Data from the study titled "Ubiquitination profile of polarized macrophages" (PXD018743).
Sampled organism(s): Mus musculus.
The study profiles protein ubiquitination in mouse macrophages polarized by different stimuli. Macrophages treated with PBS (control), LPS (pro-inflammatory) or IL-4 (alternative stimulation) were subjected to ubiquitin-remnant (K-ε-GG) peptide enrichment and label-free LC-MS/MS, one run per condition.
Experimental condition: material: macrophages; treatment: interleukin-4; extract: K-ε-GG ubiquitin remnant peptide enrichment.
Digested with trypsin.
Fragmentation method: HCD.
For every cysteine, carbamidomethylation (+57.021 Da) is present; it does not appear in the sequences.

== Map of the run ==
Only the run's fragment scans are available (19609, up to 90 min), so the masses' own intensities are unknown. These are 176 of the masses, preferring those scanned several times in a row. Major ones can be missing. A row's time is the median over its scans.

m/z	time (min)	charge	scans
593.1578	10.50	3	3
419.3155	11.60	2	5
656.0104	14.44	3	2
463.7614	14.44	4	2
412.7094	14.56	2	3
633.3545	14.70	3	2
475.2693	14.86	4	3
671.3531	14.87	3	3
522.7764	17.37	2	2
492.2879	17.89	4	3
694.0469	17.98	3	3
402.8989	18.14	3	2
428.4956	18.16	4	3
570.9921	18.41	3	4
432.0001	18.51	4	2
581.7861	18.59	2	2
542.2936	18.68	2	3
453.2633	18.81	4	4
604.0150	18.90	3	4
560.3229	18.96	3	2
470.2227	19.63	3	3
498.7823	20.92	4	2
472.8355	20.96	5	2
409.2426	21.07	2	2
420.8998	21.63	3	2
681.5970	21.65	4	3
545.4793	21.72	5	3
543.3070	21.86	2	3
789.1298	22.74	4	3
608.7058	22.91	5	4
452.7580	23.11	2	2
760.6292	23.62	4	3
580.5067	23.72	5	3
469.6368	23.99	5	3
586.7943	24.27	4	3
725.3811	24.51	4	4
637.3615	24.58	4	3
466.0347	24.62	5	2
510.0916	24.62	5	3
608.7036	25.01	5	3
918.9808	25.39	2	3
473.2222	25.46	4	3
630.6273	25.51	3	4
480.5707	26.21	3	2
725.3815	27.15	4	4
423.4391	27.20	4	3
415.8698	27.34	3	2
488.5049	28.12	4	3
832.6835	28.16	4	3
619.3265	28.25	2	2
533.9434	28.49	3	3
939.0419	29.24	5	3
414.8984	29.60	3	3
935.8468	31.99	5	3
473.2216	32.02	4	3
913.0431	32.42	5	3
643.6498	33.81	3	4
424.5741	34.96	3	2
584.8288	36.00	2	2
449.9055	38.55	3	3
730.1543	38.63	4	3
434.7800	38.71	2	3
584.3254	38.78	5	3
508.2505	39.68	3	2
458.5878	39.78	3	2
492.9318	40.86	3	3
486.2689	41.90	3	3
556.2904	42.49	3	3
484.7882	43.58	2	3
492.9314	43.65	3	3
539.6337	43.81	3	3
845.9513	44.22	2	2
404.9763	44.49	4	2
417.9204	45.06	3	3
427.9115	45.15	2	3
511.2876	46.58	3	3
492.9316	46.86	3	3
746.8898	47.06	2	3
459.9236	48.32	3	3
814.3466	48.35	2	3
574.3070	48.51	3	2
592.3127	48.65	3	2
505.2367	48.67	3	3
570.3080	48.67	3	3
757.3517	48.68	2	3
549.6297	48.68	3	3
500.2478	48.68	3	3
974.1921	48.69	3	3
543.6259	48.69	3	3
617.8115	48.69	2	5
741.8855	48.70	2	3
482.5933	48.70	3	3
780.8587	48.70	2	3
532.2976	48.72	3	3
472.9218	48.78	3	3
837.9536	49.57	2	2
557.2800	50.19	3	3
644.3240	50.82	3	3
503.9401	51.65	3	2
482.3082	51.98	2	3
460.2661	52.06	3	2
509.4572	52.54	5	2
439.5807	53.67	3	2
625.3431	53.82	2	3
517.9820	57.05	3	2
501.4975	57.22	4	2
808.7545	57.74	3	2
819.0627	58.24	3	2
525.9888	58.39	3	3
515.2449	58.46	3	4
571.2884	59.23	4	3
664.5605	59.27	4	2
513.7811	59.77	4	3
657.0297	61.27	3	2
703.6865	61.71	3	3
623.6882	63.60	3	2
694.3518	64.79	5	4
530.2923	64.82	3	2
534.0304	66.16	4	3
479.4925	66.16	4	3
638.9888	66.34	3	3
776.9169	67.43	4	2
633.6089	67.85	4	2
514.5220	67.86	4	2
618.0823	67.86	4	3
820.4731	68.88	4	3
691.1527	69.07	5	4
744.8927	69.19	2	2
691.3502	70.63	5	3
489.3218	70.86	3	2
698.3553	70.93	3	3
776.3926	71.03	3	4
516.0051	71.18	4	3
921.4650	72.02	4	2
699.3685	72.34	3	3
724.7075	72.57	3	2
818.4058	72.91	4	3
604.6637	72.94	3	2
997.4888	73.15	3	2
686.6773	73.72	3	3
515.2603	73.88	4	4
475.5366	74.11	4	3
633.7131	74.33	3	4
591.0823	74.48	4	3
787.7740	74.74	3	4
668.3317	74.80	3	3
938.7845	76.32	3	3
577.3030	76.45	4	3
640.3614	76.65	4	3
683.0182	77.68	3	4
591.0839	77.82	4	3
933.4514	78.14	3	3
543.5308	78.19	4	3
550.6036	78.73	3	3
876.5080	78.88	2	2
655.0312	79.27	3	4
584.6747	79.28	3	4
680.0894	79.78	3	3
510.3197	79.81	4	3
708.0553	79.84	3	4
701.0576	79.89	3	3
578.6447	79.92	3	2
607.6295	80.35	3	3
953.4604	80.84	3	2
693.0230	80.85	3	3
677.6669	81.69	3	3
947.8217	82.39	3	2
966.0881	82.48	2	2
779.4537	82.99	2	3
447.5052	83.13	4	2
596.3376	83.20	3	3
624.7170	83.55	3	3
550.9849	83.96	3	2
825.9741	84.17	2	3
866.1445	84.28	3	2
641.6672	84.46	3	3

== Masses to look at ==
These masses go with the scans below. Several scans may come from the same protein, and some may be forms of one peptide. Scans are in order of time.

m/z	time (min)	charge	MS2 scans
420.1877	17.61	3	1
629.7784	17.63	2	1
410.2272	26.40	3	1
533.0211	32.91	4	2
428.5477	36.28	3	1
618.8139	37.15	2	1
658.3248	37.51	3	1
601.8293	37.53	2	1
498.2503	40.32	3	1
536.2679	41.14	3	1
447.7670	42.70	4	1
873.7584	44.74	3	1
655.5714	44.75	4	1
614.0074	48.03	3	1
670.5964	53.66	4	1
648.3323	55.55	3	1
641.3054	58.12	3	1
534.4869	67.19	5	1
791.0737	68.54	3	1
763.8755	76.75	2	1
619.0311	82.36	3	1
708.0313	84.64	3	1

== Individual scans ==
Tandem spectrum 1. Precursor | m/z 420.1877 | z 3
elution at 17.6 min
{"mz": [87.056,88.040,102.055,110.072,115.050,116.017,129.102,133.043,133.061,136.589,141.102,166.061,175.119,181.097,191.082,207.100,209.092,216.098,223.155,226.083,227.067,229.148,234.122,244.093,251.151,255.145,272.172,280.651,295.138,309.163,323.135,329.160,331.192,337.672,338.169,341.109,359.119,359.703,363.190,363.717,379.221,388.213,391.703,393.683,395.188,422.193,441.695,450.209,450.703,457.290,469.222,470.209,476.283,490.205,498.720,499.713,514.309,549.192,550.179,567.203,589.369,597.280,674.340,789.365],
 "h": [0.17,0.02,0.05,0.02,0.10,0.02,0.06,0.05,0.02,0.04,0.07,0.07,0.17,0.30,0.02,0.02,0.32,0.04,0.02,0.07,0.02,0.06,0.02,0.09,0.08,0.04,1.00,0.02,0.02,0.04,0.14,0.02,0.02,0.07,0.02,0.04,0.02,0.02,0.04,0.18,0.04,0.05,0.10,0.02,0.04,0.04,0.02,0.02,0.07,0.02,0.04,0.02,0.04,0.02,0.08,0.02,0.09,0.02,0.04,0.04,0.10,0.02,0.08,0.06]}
Peptide call: EPNEDCK[GG]PR
Confidence in the match: firm, 98%
Next best: none close
Annotated peaks: 87.056 [N immonium], 88.040 [D immonium], 102.055 [a1], 133.043 [C(cam) immonium], 136.589 [y2²⁺], 175.119 [y1], 209.092 [b2-H2O], 216.098 [int. NE-CO], 226.083 [int. NE-H2O], 244.093 [int. NE], 255.145 [y2-NH3], 272.172 [y2], 323.135 [b3-H2O], 329.160 [y4-NH3²⁺], 337.672 [y4²⁺], 341.109 [int. NED-H2O], 359.119 [int. NED], 395.188 [y5²⁺], 450.703 [y6-H2O²⁺], 514.309 [y3], 567.203 [b5-H2O], 674.340 [y4], 789.365 [y5]

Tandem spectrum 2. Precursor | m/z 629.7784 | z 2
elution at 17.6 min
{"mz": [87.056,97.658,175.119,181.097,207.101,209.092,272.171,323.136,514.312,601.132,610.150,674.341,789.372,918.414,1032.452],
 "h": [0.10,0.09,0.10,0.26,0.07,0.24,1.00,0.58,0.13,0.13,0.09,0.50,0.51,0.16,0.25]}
The same neutral mass as scan 1, at another charge and at about the same time. The peaks in common include scan 1's y1, y2, y3, y4 and y5.
Peptide call: EPNEDCK[GG]PR
Confidence in the match: firm, 99%
Next best: none close
Annotated peaks: 87.056 [N immonium], 175.119 [y1], 209.092 [b2-H2O], 272.171 [y2], 323.136 [b3-H2O], 514.312 [y3], 674.341 [y4], 789.372 [y5], 918.414 [y6], 1032.452 [y7]

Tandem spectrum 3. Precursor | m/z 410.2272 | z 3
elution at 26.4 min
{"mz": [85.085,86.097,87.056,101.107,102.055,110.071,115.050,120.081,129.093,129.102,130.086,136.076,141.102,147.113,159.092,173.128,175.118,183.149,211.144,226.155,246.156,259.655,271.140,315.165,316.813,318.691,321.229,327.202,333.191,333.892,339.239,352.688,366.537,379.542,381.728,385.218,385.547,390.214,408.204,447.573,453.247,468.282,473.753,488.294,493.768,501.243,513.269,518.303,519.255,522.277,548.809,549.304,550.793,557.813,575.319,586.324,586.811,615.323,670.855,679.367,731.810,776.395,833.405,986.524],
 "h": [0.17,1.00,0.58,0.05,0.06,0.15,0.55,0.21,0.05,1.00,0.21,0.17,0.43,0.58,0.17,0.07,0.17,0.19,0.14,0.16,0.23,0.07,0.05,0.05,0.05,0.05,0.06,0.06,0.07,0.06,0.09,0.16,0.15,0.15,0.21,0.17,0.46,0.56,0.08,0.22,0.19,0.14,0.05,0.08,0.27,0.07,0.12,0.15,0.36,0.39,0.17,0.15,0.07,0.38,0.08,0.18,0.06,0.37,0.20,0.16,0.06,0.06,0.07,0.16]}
Peptide call: KPLEK[GG]EGWK
Confidence in the match: firm, 99%
Next best: none close
Annotated peaks: 86.097 [L/I immonium], 101.107 [a1], 102.055 [E immonium], 129.102 [y1-H2O], 130.086 [y1-NH3], 147.113 [y1], 159.092 [W immonium], 226.155 [b2], 321.229 [b3-H2O], 333.191 [y2], 339.239 [b3], 390.214 [y3], 468.282 [b4], 501.243 [y4-H2O], 519.255 [y4], 550.793 [y8²⁺]

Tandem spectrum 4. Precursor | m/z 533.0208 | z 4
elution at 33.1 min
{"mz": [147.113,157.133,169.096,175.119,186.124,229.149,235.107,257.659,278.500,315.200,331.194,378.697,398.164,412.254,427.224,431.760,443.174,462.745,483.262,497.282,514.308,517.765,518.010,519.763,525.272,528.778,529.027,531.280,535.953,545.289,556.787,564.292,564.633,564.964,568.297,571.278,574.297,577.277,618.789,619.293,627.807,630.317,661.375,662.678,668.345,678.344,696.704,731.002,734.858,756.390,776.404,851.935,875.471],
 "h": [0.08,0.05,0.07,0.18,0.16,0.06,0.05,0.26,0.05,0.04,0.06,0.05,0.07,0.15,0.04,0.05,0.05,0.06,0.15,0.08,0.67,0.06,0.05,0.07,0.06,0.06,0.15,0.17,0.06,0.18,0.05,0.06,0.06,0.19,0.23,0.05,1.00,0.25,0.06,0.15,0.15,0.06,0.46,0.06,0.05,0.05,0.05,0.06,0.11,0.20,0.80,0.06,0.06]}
Peptide call: GKKPTEDPANDTVDFPK[GG]R
Confidence in the match: firm, 99%
Next best: none close
Annotated peaks: 169.096 [b2-NH3], 175.119 [y1], 186.124 [b2], 257.659 [y3²⁺], 331.194 [y4²⁺], 378.697 [b7²⁺], 398.164 [int. DPAN], 427.224 [b8²⁺], 443.174 [int. PTED], 462.745 [b9²⁺], 497.282 [y3-NH3], 514.308 [y3], 519.763 [b10²⁺], 577.277 [b11²⁺], 618.789 [b12-H2O²⁺], 619.293 [b12-NH3²⁺], 627.807 [b12²⁺], 661.375 [y4], 678.344 [y11-H2O²⁺], 734.858 [b14²⁺], 756.390 [b7], 776.404 [y5], 875.471 [y6]

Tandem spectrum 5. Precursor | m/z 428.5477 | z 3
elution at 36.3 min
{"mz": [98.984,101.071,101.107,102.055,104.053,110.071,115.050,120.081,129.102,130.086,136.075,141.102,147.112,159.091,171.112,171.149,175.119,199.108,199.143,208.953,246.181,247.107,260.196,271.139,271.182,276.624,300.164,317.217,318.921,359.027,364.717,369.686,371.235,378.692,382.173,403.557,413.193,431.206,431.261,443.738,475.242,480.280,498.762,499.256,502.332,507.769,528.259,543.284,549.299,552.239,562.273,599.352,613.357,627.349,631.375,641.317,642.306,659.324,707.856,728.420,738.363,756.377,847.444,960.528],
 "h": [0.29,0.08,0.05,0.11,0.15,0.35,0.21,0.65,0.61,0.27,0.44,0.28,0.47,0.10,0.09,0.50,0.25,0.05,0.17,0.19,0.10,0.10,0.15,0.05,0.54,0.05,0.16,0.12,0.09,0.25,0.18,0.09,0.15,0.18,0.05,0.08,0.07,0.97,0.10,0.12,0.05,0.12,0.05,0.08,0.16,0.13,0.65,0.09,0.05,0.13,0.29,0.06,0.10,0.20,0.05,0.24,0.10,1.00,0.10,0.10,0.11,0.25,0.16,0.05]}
Peptide call: K[GG]GMPPPSNWR
Confidence in the match: firm, 99%
Next best: none close
Annotated peaks: 104.053 [M immonium], 159.091 [W immonium], 175.119 [y1], 300.164 [b2], 369.686 [y6-H2O²⁺], 378.692 [y6²⁺], 413.193 [b3-H2O], 431.206 [b3], 475.242 [y3], 528.259 [b4], 562.273 [y4], 641.317 [y5-H2O], 659.324 [y5], 738.363 [y6-H2O], 756.377 [y6]

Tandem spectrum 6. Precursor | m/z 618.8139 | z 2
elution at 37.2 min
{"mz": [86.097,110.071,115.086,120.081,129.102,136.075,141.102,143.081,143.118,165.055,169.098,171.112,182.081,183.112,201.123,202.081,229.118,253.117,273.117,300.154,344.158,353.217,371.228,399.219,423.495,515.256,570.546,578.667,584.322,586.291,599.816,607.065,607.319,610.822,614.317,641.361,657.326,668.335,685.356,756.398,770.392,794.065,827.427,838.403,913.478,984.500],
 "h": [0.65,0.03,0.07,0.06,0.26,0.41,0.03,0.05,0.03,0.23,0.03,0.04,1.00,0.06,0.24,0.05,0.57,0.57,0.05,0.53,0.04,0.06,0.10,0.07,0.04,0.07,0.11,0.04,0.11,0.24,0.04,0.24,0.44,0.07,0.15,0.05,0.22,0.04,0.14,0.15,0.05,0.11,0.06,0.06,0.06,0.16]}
Peptide call: LDAVK[GG]SNAAAY
Confidence in the match: firm, 99%
Next best: none close
Annotated peaks: 86.097 [L/I immonium], 115.086 [int. AA-CO], 136.075 [Y immonium], 143.081 [int. AA], 143.118 [int. AV-CO], 171.112 [int. AV], 182.081 [y1], 201.123 [a2], 202.081 [int. SN], 229.118 [b2], 253.117 [y2], 273.117 [int. SNA], 300.154 [b3], 344.158 [int. SNAA], 371.228 [a4], 399.219 [b4], 515.256 [int. K[GG]SNA], 641.361 [b5], 838.403 [y7], 913.478 [b8], 984.500 [b9]

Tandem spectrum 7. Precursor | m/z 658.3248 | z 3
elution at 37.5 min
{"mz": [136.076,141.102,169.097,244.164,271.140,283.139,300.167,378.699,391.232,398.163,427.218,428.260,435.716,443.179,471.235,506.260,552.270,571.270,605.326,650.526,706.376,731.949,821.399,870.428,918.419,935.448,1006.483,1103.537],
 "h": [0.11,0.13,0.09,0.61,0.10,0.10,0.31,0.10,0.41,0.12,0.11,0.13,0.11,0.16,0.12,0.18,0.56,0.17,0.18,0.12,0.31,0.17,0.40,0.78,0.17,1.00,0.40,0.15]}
Peptide call: GK[GG]KPTEDPANDTVDFPK
Confidence in the match: good, 85%
Next best: GKK[GG]PTEDPANDTVDFPK (speculative, 15%)
The fragments leave the site open.
Annotated peaks for the leading candidate: 141.102 [int. PA-CO], 169.097 [int. PA], 244.164 [y2], 283.139 [b2-NH3], 300.167 [b2], 391.232 [y3], 398.163 [int. DPAN], 428.260 [b3], 435.716 [b7²⁺], 443.179 [int. PTED], 506.260 [y4], 552.270 [y10²⁺], 605.326 [y5], 706.376 [y6], 821.399 [y7], 870.428 [b7], 918.419 [y8-NH3], 935.448 [y8], 1006.483 [y9], 1103.537 [y10]

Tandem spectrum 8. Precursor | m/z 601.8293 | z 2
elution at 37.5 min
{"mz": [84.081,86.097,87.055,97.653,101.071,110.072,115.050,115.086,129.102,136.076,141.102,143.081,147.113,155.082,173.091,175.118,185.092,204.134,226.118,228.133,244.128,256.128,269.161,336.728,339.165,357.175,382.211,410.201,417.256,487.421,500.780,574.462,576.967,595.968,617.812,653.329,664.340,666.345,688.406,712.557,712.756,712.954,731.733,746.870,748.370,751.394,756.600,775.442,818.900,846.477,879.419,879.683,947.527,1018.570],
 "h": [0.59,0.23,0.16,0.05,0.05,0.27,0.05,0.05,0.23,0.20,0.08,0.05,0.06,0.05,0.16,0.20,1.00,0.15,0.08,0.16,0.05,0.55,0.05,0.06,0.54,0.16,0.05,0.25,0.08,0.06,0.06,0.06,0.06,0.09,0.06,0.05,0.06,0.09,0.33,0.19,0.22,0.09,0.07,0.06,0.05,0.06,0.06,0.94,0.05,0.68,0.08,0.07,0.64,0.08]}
Peptide call: [Acetyl]-AAATASSALK[GG]R
Confidence in the match: firm, 99%
Next best: none close
Annotated peaks: 86.097 [L/I immonium], 115.086 [int. AA-CO], 143.081 [int. AA], 155.082 [int. AT-H2O], 173.091 [int. AT], 175.118 [y1], 185.092 [b2], 226.118 [int. AAT-H2O], 228.133 [a3], 244.128 [int. AAT], 256.128 [b3], 339.165 [b4-H2O], 357.175 [b4], 410.201 [b5-H2O], 417.256 [y2], 500.780 [y9-H2O²⁺], 688.406 [y5], 775.442 [y6], 846.477 [y7], 947.527 [y8], 1018.570 [y9]

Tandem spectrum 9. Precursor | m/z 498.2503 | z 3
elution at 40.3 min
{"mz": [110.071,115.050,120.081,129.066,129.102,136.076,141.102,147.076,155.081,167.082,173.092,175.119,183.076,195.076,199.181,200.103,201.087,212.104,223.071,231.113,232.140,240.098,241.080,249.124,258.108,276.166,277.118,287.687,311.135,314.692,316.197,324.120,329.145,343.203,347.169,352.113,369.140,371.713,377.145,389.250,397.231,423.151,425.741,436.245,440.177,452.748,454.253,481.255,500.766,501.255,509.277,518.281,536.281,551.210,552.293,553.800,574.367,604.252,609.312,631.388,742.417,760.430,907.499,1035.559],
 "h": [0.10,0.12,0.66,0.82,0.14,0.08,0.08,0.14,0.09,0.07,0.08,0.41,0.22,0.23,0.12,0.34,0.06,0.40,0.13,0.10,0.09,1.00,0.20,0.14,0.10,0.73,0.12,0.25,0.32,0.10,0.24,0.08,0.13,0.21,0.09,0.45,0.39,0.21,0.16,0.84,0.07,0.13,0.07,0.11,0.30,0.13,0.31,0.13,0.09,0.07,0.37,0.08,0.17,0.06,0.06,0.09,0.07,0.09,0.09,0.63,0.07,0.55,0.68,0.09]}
Peptide call: EQEAQFEK[GG]LTR
Confidence in the match: firm, 99%
Next best: none close
Annotated peaks: 120.081 [F immonium], 173.092 [int. EA-CO], 175.119 [y1], 183.076 [int. EA-H2O], 200.103 [int. AQ], 201.087 [int. EA], 240.098 [b2-H2O], 241.080 [b2-NH3], 249.124 [int. FE-CO], 258.108 [b2], 276.166 [y2], 277.118 [int. FE], 311.135 [int. QEA-H2O], 316.197 [y4²⁺], 329.145 [int. QEA], 347.169 [int. AQF], 369.140 [b3-H2O], 371.713 [y5-H2O²⁺], 389.250 [y3], 440.177 [b4-H2O], 454.253 [y6²⁺], 509.277 [y7-H2O²⁺], 518.281 [y7²⁺], 553.800 [y8²⁺], 609.312 [y9-H2O²⁺], 631.388 [y4], 742.417 [y5-H2O], 760.430 [y5], 907.499 [y6], 1035.559 [y7]

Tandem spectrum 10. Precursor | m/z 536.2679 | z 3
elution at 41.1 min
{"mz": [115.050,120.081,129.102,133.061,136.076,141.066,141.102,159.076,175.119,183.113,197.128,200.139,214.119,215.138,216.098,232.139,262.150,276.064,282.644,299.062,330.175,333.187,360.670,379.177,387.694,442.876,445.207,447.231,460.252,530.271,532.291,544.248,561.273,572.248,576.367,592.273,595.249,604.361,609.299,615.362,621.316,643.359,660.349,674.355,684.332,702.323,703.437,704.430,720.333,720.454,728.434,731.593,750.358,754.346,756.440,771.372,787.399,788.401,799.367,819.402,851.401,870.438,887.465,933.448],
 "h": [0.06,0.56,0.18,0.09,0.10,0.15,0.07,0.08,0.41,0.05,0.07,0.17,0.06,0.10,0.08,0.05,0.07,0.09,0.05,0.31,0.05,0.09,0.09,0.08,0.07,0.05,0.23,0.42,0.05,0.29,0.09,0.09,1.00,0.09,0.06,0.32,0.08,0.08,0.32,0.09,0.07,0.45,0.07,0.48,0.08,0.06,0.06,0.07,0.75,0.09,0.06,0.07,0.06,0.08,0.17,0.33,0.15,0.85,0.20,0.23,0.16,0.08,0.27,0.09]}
Peptide call: K[GG]SDFQVNLNNASR
Confidence in the match: firm, 99%
Next best: none close
Annotated peaks: 120.081 [F immonium], 141.066 [int. AS-H2O], 159.076 [int. AS], 175.119 [y1], 214.119 [int. VN], 262.150 [y2], 330.175 [b2], 333.187 [y3], 360.670 [b5²⁺], 445.207 [b3], 447.231 [y4], 530.271 [precursor-H2O³⁺], 544.248 [y5-NH3], 561.273 [y5], 592.273 [b4], 674.355 [y6], 702.323 [b5-H2O], 720.333 [b5], 771.372 [y7-NH3], 788.401 [y7], 819.402 [b6], 870.438 [y8-NH3], 887.465 [y8], 933.448 [b7]

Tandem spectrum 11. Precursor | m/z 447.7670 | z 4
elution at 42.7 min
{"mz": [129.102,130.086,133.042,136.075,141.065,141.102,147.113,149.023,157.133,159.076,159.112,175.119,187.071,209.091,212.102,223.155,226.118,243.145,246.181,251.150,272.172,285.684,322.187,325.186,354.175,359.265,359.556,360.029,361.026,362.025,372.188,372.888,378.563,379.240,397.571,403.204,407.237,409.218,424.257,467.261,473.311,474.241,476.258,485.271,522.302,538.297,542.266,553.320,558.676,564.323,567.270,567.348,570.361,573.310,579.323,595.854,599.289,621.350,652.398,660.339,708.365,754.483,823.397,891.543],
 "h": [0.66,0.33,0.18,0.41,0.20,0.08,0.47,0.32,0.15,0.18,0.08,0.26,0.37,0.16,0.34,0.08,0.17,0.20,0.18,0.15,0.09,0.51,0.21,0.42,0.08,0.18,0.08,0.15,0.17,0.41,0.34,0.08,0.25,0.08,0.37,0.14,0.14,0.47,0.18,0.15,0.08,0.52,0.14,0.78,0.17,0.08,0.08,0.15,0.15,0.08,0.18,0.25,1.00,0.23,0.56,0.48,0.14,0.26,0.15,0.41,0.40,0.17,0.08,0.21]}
Peptide call: NKELIGK[GG]HAIPNLVK
Confidence in the match: firm, 99%
Next best: none close
Annotated peaks: 129.102 [y1-H2O], 130.086 [y1-NH3], 147.113 [y1], 212.102 [int. PN], 226.118 [b2-NH3], 243.145 [b2], 246.181 [y2], 285.684 [y5²⁺], 322.187 [int. HAI], 325.186 [int. IPN], 354.175 [b3-H2O], 359.265 [y3], 372.188 [b3], 378.563 [y9³⁺], 397.571 [y10³⁺], 424.257 [int. PNLV], 467.261 [b4-H2O], 473.311 [y4], 485.271 [b4], 558.676 [y14³⁺], 564.323 [int. K[GG]HAI], 567.348 [y9²⁺], 570.361 [y5], 595.854 [y10²⁺], 652.398 [y11²⁺], 754.483 [y7], 891.543 [y8]
Apparently also in the isolation window: HIGVCISVANNR (3+, m/z 447.24): 175.119 [y1], 251.150 [b2], 403.204 [y3], 407.237 [b4], 474.241 [y4], 567.270 [b5], 573.310 [y5], 660.339 [y6]

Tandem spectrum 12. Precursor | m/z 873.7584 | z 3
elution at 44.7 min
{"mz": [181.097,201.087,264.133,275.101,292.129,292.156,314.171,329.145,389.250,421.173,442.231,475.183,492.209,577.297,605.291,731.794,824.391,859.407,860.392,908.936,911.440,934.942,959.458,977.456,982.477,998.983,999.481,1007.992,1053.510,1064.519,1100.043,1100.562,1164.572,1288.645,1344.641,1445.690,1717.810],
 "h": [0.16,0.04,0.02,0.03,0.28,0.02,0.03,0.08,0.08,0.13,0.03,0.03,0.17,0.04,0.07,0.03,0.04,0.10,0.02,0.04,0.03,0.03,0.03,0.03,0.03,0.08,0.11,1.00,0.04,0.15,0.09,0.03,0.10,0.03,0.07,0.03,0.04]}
Peptide call: YQEALPTVANSTGPHAASCFGAK[GG]K
Confidence in the match: firm, 99%
Next best: none close
Annotated peaks: 201.087 [int. EA], 264.133 [a2], 275.101 [b2-NH3], 292.129 [b2], 314.171 [int. EAL], 329.145 [int. QEA], 389.250 [y2], 421.173 [b3], 442.231 [int. QEAL], 475.183 [b4-NH3], 492.209 [b4], 577.297 [a5], 605.291 [b5], 859.407 [y16²⁺], 908.936 [y17²⁺], 911.440 [y7], 959.458 [y18²⁺], 982.477 [y8], 998.983 [y19-H2O²⁺], 999.481 [y19-NH3²⁺], 1007.992 [y19²⁺], 1053.510 [y9], 1064.519 [y20²⁺], 1100.043 [y21²⁺], 1164.572 [y22²⁺], 1344.641 [y12], 1445.690 [y13], 1717.810 [y16]

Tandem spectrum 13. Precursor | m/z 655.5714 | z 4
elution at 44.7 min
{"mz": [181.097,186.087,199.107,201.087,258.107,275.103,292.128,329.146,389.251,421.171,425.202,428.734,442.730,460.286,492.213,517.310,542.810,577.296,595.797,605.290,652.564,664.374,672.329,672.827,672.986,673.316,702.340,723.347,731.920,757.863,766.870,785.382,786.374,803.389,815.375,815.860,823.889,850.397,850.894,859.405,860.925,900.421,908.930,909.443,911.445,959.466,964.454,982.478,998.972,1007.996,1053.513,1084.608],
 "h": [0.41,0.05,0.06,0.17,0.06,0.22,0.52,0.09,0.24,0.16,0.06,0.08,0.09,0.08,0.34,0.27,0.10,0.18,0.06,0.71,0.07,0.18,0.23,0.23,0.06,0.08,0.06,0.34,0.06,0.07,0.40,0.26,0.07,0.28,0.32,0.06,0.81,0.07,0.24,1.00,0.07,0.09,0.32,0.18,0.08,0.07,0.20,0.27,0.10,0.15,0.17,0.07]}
Same neutral mass as scan 12, in a different charge state and at about the same time. Shared peaks include scan 12's y2, y7, y8, y9, y16²⁺, y17²⁺, y18²⁺ and y19²⁺.
Peptide call: YQEALPTVANSTGPHAASCFGAK[GG]K
Confidence in the match: firm, 98%
Next best: none close
Annotated peaks: 181.097 [int. PT-H2O], 186.087 [int. AN], 199.107 [int. PT], 201.087 [int. EA], 258.107 [int. QE], 275.103 [b2-NH3], 292.128 [b2], 329.146 [int. QEA], 389.251 [y2], 421.171 [b3], 460.286 [y3], 492.213 [b4], 517.310 [y4], 577.296 [a5], 595.797 [y10²⁺], 605.290 [b5], 664.374 [y5], 672.329 [y19³⁺], 672.827 [y12²⁺], 702.340 [b6], 723.347 [y13²⁺], 757.863 [y14-H2O²⁺], 766.870 [y14²⁺], 785.382 [b7-H2O], 786.374 [b7-NH3], 803.389 [b7], 815.375 [y15-NH3²⁺], 823.889 [y15²⁺], 850.397 [y16-H2O²⁺], 850.894 [y16-NH3²⁺], 859.405 [y16²⁺], 900.421 [y17-NH3²⁺], 908.930 [y17²⁺], 911.445 [y7], 959.466 [y18²⁺], 964.454 [y8-H2O], 982.478 [y8], 998.972 [y19-H2O²⁺], 1007.996 [y19²⁺], 1053.513 [y9]

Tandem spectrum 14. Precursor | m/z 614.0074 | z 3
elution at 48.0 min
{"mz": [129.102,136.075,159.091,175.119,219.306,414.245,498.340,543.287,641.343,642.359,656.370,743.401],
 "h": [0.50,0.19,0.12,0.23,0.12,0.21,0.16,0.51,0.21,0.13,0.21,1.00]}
Peptide call: INHYIK[GG]TLSLEAPAR
Confidence in the match: good, 90%
Next best: none close
Annotated peaks: 136.075 [Y immonium], 175.119 [y1], 414.245 [y4], 543.287 [y5], 641.343 [b5], 656.370 [y6], 743.401 [y7]

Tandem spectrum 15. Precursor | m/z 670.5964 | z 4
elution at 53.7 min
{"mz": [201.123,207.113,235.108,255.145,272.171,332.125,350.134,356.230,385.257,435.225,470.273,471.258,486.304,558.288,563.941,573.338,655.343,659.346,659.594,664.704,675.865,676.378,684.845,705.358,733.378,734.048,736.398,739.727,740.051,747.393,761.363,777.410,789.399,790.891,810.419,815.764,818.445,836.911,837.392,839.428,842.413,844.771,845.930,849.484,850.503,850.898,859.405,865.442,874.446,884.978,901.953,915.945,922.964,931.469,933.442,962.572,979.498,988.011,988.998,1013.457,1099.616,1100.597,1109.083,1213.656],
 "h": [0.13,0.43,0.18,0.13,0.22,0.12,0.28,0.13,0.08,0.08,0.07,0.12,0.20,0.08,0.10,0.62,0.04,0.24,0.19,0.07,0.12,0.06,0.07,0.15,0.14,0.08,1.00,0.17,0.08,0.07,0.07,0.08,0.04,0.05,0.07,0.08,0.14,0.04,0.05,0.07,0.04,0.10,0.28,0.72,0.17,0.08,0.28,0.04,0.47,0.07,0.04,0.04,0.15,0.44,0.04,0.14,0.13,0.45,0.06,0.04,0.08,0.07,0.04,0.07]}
Peptide call: FSDLK[GG]LNGPQDHNHLLYSTIPR
Confidence in the match: firm, 99%
Next best: none close
Annotated peaks: 207.113 [a2], 235.108 [b2], 255.145 [y2-NH3], 272.171 [y2], 332.125 [b3-H2O], 350.134 [b3], 356.230 [int. LK[GG]], 385.257 [y3], 470.273 [int. K[GG]LN], 471.258 [int. DLK[GG]], 486.304 [y4], 558.288 [int. SDLK[GG]], 573.338 [y5], 675.865 [y11²⁺], 705.358 [b5], 733.378 [y12²⁺], 736.398 [y6], 739.727 [y18³⁺], 777.410 [y19³⁺], 815.764 [y20³⁺], 818.445 [b6], 844.771 [y21³⁺], 845.930 [y14²⁺], 849.484 [y7], 850.898 [b14-NH3²⁺], 859.405 [b14²⁺], 865.442 [y15-H2O²⁺], 874.446 [y15²⁺], 915.945 [b15²⁺], 922.964 [y16-NH3²⁺], 931.469 [y16²⁺], 962.572 [y8], 979.498 [y17-NH3²⁺], 988.011 [y17²⁺], 1099.616 [y9], 1109.083 [y18²⁺], 1213.656 [y10]

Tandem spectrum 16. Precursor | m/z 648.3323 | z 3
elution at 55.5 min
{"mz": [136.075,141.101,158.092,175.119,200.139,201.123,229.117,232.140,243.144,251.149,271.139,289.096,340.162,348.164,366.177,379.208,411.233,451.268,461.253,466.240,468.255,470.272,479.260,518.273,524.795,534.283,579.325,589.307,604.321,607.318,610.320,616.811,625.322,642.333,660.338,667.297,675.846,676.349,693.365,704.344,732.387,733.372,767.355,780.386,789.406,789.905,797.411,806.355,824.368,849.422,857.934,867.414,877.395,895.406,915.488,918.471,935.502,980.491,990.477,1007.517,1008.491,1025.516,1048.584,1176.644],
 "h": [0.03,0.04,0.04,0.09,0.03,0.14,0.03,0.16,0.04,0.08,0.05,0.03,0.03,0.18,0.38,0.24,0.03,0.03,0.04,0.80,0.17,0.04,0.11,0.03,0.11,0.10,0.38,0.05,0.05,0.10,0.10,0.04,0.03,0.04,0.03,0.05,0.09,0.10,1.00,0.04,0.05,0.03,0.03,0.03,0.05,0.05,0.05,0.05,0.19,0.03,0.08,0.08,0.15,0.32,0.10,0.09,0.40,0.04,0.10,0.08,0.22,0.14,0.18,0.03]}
Peptide call: EVHLGACGALK[GG]NISFGR
Confidence in the match: firm, 99%
Next best: none close
Annotated peaks: 158.092 [y1-NH3], 175.119 [y1], 201.123 [a2], 229.117 [b2], 232.140 [y2], 251.149 [int. HL], 289.096 [int. GAC], 348.164 [b3-H2O], 366.177 [b3], 379.208 [y3], 451.268 [a4], 461.253 [b4-H2O], 466.240 [y4], 468.255 [y7²⁺], 470.272 [int. LK[GG]N], 479.260 [b4], 518.273 [b5-H2O], 524.795 [y8²⁺], 579.325 [y5], 589.307 [b6-H2O], 607.318 [b6], 616.811 [b11-H2O²⁺], 642.333 [precursor-H2O³⁺], 693.365 [y6], 767.355 [b7], 789.406 [y14²⁺], 789.905 [y14²⁺ M+1], 806.355 [b8-H2O], 824.368 [b8], 849.422 [y15-NH3²⁺], 857.934 [y15²⁺], 867.414 [a9], 877.395 [b9-H2O], 895.406 [b9], 918.471 [y7-NH3], 935.502 [y7], 980.491 [a10], 990.477 [b10-H2O], 1008.491 [b10], 1048.584 [y8], 1176.644 [y10]

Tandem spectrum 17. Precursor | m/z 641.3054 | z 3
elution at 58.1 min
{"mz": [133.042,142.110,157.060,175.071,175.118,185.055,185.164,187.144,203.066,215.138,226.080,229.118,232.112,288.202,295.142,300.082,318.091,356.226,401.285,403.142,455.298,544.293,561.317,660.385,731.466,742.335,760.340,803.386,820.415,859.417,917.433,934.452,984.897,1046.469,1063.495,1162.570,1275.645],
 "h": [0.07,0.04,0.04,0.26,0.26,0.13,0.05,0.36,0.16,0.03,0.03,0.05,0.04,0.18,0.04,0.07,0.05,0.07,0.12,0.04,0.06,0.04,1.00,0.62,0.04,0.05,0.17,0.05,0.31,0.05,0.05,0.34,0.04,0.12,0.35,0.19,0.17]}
Peptide call: DSDSK[GG]LVENCVCLLR
Confidence in the match: firm, 99%
Next best: none close
Annotated peaks: 133.042 [C(cam) immonium], 175.071 [a2], 175.118 [y1], 185.055 [b2-H2O], 203.066 [b2], 229.118 [int. VE], 288.202 [y2], 300.082 [b3-H2O], 318.091 [b3], 356.226 [int. K[GG]L], 401.285 [y3], 455.298 [int. K[GG]LV], 544.293 [y4-NH3], 561.317 [y4], 660.385 [y5], 742.335 [b6-H2O], 760.340 [b6], 803.386 [y6-NH3], 820.415 [y6], 859.417 [b7], 917.433 [y7-NH3], 934.452 [y7], 1046.469 [y8-NH3], 1063.495 [y8], 1162.570 [y9], 1275.645 [y10]

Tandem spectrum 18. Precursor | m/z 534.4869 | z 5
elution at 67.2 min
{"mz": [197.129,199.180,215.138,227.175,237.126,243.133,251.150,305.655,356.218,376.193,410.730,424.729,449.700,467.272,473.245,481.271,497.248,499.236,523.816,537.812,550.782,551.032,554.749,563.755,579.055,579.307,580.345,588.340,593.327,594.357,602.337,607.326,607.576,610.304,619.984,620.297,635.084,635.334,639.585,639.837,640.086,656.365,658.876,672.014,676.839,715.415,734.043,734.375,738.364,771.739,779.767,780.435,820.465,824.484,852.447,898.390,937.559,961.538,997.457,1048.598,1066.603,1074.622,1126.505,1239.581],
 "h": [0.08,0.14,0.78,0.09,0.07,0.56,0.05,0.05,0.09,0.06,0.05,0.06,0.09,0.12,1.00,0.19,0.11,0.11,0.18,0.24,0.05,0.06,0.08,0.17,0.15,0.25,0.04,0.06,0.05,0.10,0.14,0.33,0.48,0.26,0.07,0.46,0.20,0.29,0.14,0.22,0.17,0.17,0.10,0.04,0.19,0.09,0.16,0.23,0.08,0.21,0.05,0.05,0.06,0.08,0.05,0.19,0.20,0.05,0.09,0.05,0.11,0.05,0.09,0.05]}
Peptide call: IEILWRPLTGHLLEVCQHPNSR
Confidence in the match: firm, 99%
Next best: none close
Annotated peaks: 199.180 [int. IL-CO], 215.138 [a2], 227.175 [int. IL], 237.126 [y4²⁺], 243.133 [b2], 251.150 [int. HL], 305.655 [y5²⁺], 356.218 [b3], 376.193 [y3], 449.700 [y7²⁺], 473.245 [y4], 497.248 [y12³⁺], 499.236 [y8²⁺], 554.749 [y9-H2O²⁺], 563.755 [y9²⁺], 610.304 [y5], 619.984 [y16³⁺], 620.297 [y10²⁺], 658.876 [b11²⁺], 672.014 [y17³⁺], 676.839 [y11²⁺], 715.415 [b12²⁺], 734.043 [y18³⁺], 734.375 [y18³⁺ M+1], 738.364 [y6], 771.739 [y19³⁺], 852.447 [y21³⁺], 898.390 [y7], 997.457 [y8], 1126.505 [y9], 1239.581 [y10]

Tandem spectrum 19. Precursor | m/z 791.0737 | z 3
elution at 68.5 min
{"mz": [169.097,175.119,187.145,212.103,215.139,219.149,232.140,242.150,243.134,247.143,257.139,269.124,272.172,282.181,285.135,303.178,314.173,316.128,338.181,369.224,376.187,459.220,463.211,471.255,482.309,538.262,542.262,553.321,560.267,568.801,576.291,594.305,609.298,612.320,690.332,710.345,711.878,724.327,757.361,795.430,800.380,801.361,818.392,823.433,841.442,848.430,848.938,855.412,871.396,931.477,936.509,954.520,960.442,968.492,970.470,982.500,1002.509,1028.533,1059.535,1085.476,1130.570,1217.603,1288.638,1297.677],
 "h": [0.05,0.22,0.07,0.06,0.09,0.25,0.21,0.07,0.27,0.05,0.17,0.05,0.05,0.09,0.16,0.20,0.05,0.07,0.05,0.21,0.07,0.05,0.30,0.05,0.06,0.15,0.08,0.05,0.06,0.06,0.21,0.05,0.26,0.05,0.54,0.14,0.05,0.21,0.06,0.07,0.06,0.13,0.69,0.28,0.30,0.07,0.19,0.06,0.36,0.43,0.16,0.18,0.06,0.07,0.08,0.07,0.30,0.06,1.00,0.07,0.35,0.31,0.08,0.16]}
Peptide call: ESK[GG]TPAILEASAGAIQNLCAGR
Confidence in the match: firm, 99%
Next best: none close
Annotated peaks: 169.097 [int. PA], 175.119 [y1], 215.139 [int. LE-CO], 232.140 [y2], 242.150 [int. IQ], 243.134 [int. LE], 282.181 [int. PAI], 303.178 [y3], 314.173 [int. LEA], 459.220 [b3], 463.211 [y4], 542.262 [b4-H2O], 560.267 [b4], 568.801 [b10-H2O²⁺], 576.291 [y5], 612.320 [b11-H2O²⁺], 690.332 [y6], 710.345 [b6-H2O], 801.361 [y7-NH3], 818.392 [y7], 823.433 [b7-H2O], 841.442 [b7], 848.938 [y17-H2O²⁺], 931.477 [y8], 936.509 [b8-H2O], 954.520 [b8], 1002.509 [y9], 1059.535 [y10], 1130.570 [y11], 1217.603 [y12], 1288.638 [y13]

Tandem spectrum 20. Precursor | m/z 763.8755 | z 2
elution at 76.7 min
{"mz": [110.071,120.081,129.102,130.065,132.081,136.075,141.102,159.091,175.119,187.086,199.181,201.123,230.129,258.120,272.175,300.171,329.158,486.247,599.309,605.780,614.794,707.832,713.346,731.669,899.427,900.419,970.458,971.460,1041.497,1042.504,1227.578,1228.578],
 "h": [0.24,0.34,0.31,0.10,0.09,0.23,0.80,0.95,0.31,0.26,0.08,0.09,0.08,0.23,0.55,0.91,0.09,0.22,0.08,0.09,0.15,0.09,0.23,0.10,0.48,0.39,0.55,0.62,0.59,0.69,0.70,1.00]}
Peptide call: LWWAAWNTWHR
Confidence in the match: firm, 99%
Next best: none close
Annotated peaks: 110.071 [H immonium], 159.091 [W immonium], 175.119 [y1], 272.175 [a2], 300.171 [b2], 329.158 [int. WAA], 486.247 [b3], 599.309 [y4], 605.780 [y9-NH3²⁺], 713.346 [y5], 899.427 [y6], 970.458 [y7], 971.460 [y7 M+1], 1041.497 [y8], 1042.504 [y8 M+1], 1227.578 [y9], 1228.578 [y9 M+1]

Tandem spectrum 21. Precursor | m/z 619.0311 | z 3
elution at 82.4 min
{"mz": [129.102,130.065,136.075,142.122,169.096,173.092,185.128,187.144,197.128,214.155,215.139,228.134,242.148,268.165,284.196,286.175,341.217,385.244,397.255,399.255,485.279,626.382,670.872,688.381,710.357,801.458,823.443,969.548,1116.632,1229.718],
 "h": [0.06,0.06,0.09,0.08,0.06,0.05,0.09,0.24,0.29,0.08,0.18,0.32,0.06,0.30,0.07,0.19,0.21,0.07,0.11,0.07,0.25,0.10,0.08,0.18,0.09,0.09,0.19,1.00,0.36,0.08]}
Peptide call: LTALVQIFPALYQHIK
Confidence in the match: firm, 99%
Next best: none close
Annotated peaks: 129.102 [y1-H2O], 136.075 [Y immonium], 169.096 [int. PA], 173.092 [int. TA], 185.128 [int. AL], 187.144 [a2], 197.128 [b2-H2O], 214.155 [int. QI-CO], 215.139 [b2], 228.134 [int. VQ], 242.148 [int. QI], 268.165 [b3-H2O], 284.196 [int. ALV], 286.175 [b3], 341.217 [int. LVQ], 385.244 [int. TALV], 397.255 [y3], 399.255 [b4], 485.279 [y8²⁺], 626.382 [b6], 670.872 [y11-NH3²⁺], 688.381 [y5], 710.357 [int. PALYQH], 801.458 [y6], 969.548 [y8], 1116.632 [y9], 1229.718 [y10]

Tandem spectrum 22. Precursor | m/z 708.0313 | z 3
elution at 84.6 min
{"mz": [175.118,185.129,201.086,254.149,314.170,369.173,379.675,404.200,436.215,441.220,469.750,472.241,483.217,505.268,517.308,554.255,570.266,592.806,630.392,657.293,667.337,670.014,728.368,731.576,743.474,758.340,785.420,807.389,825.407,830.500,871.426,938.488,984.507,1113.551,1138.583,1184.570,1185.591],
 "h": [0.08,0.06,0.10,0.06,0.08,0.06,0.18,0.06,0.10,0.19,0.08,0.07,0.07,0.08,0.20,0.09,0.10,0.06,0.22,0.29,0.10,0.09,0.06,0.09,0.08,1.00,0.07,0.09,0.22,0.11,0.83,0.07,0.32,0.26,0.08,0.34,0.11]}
Peptide call: [Gln->pyro-Glu]-QEK[GG]ALSAIAELLTSEHER
Confidence in the match: firm, 99%
Next best: none close
Annotated peaks: 175.118 [y1], 185.129 [int. AL], 201.086 [int. AE], 314.170 [int. IAE], 369.173 [b6-NH3²⁺], 379.675 [y6²⁺], 404.200 [b7-H2O²⁺], 436.215 [y7²⁺], 441.220 [y3], 469.750 [b8²⁺], 483.217 [b3], 505.268 [b9²⁺], 554.255 [b4], 570.266 [y4], 657.293 [y5], 667.337 [b5], 728.368 [y13²⁺], 758.340 [y6], 807.389 [b7-H2O], 825.407 [b7], 871.426 [y7], 938.488 [b8], 984.507 [y8], 1113.551 [y9], 1138.583 [b10]

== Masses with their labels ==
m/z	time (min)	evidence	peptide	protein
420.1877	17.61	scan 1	EPNEDCK[GG]PR	Ctnnd1
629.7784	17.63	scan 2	EPNEDCK[GG]PR	Ctnnd1
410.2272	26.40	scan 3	KPLEK[GG]EGWK	Ctnnd1
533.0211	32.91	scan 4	GKKPTEDPANDTVDFPK[GG]R	Ctnnd1
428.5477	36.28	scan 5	K[GG]GMPPPSNWR	Ctnnd1
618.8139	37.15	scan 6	LDAVK[GG]SNAAAY	Ctnnd1
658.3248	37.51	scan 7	GK[GG]KPTEDPANDTVDFPK (site uncertain)	Ctnnd1
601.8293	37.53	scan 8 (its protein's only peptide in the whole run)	[Acetyl]-AAATASSALK[GG]R	Cog1 (rests on one peptide)
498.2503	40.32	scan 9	EQEAQFEK[GG]LTR	Ctnnd1
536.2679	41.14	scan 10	K[GG]SDFQVNLNNASR	Ctnnd1
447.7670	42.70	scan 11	NKELIGK[GG]HAIPNLVK	Ctnnd1
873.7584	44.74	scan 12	YQEALPTVANSTGPHAASCFGAK[GG]K	Ctnnd1
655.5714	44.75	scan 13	YQEALPTVANSTGPHAASCFGAK[GG]K	Ctnnd1
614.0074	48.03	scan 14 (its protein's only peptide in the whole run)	INHYIK[GG]TLSLEAPAR	Abcc5 (rests on one peptide)
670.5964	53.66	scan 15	FSDLK[GG]LNGPQDHNHLLYSTIPR	Ctnnd1
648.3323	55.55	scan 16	EVHLGACGALK[GG]NISFGR	Ctnnd1
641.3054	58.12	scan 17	DSDSK[GG]LVENCVCLLR	Ctnnd1
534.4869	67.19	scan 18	IEILWRPLTGHLLEVCQHPNSR	Mon2 (or a close relative)
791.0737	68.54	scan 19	ESK[GG]TPAILEASAGAIQNLCAGR	Ctnnd1
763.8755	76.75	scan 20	LWWAAWNTWHR	Mon2 (or a close relative)
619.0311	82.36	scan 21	LTALVQIFPALYQHIK	Mon2 (or a close relative)
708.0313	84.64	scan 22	[Gln->pyro-Glu]-QEK[GG]ALSAIAELLTSEHER	Ctnnd1

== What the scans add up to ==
- Scans 1, 2, 3, 4, 5, 6, 7, 9, 10, 11, 12, 13, 15, 16, 17, 19 and 22: 15 peptides of Catenin delta-1 (Ctnnd1, P30999). These scans cover residues 18-28, 80-101, 355-364, 379-389, 423-439, 511-519, 570-584, 600-623, 632-649, 674-695, 708-725, 743-757 and 837-858 of its 938 residues.
- Scans 18, 20 and 21: 3 peptides of Isoform 2 of Protein MON2 homolog (Mon2, Q80TL7-2). These scans cover residues 806-827, 1236-1246 and 1270-1285 of its 1708 residues. Each could also come from a close relative.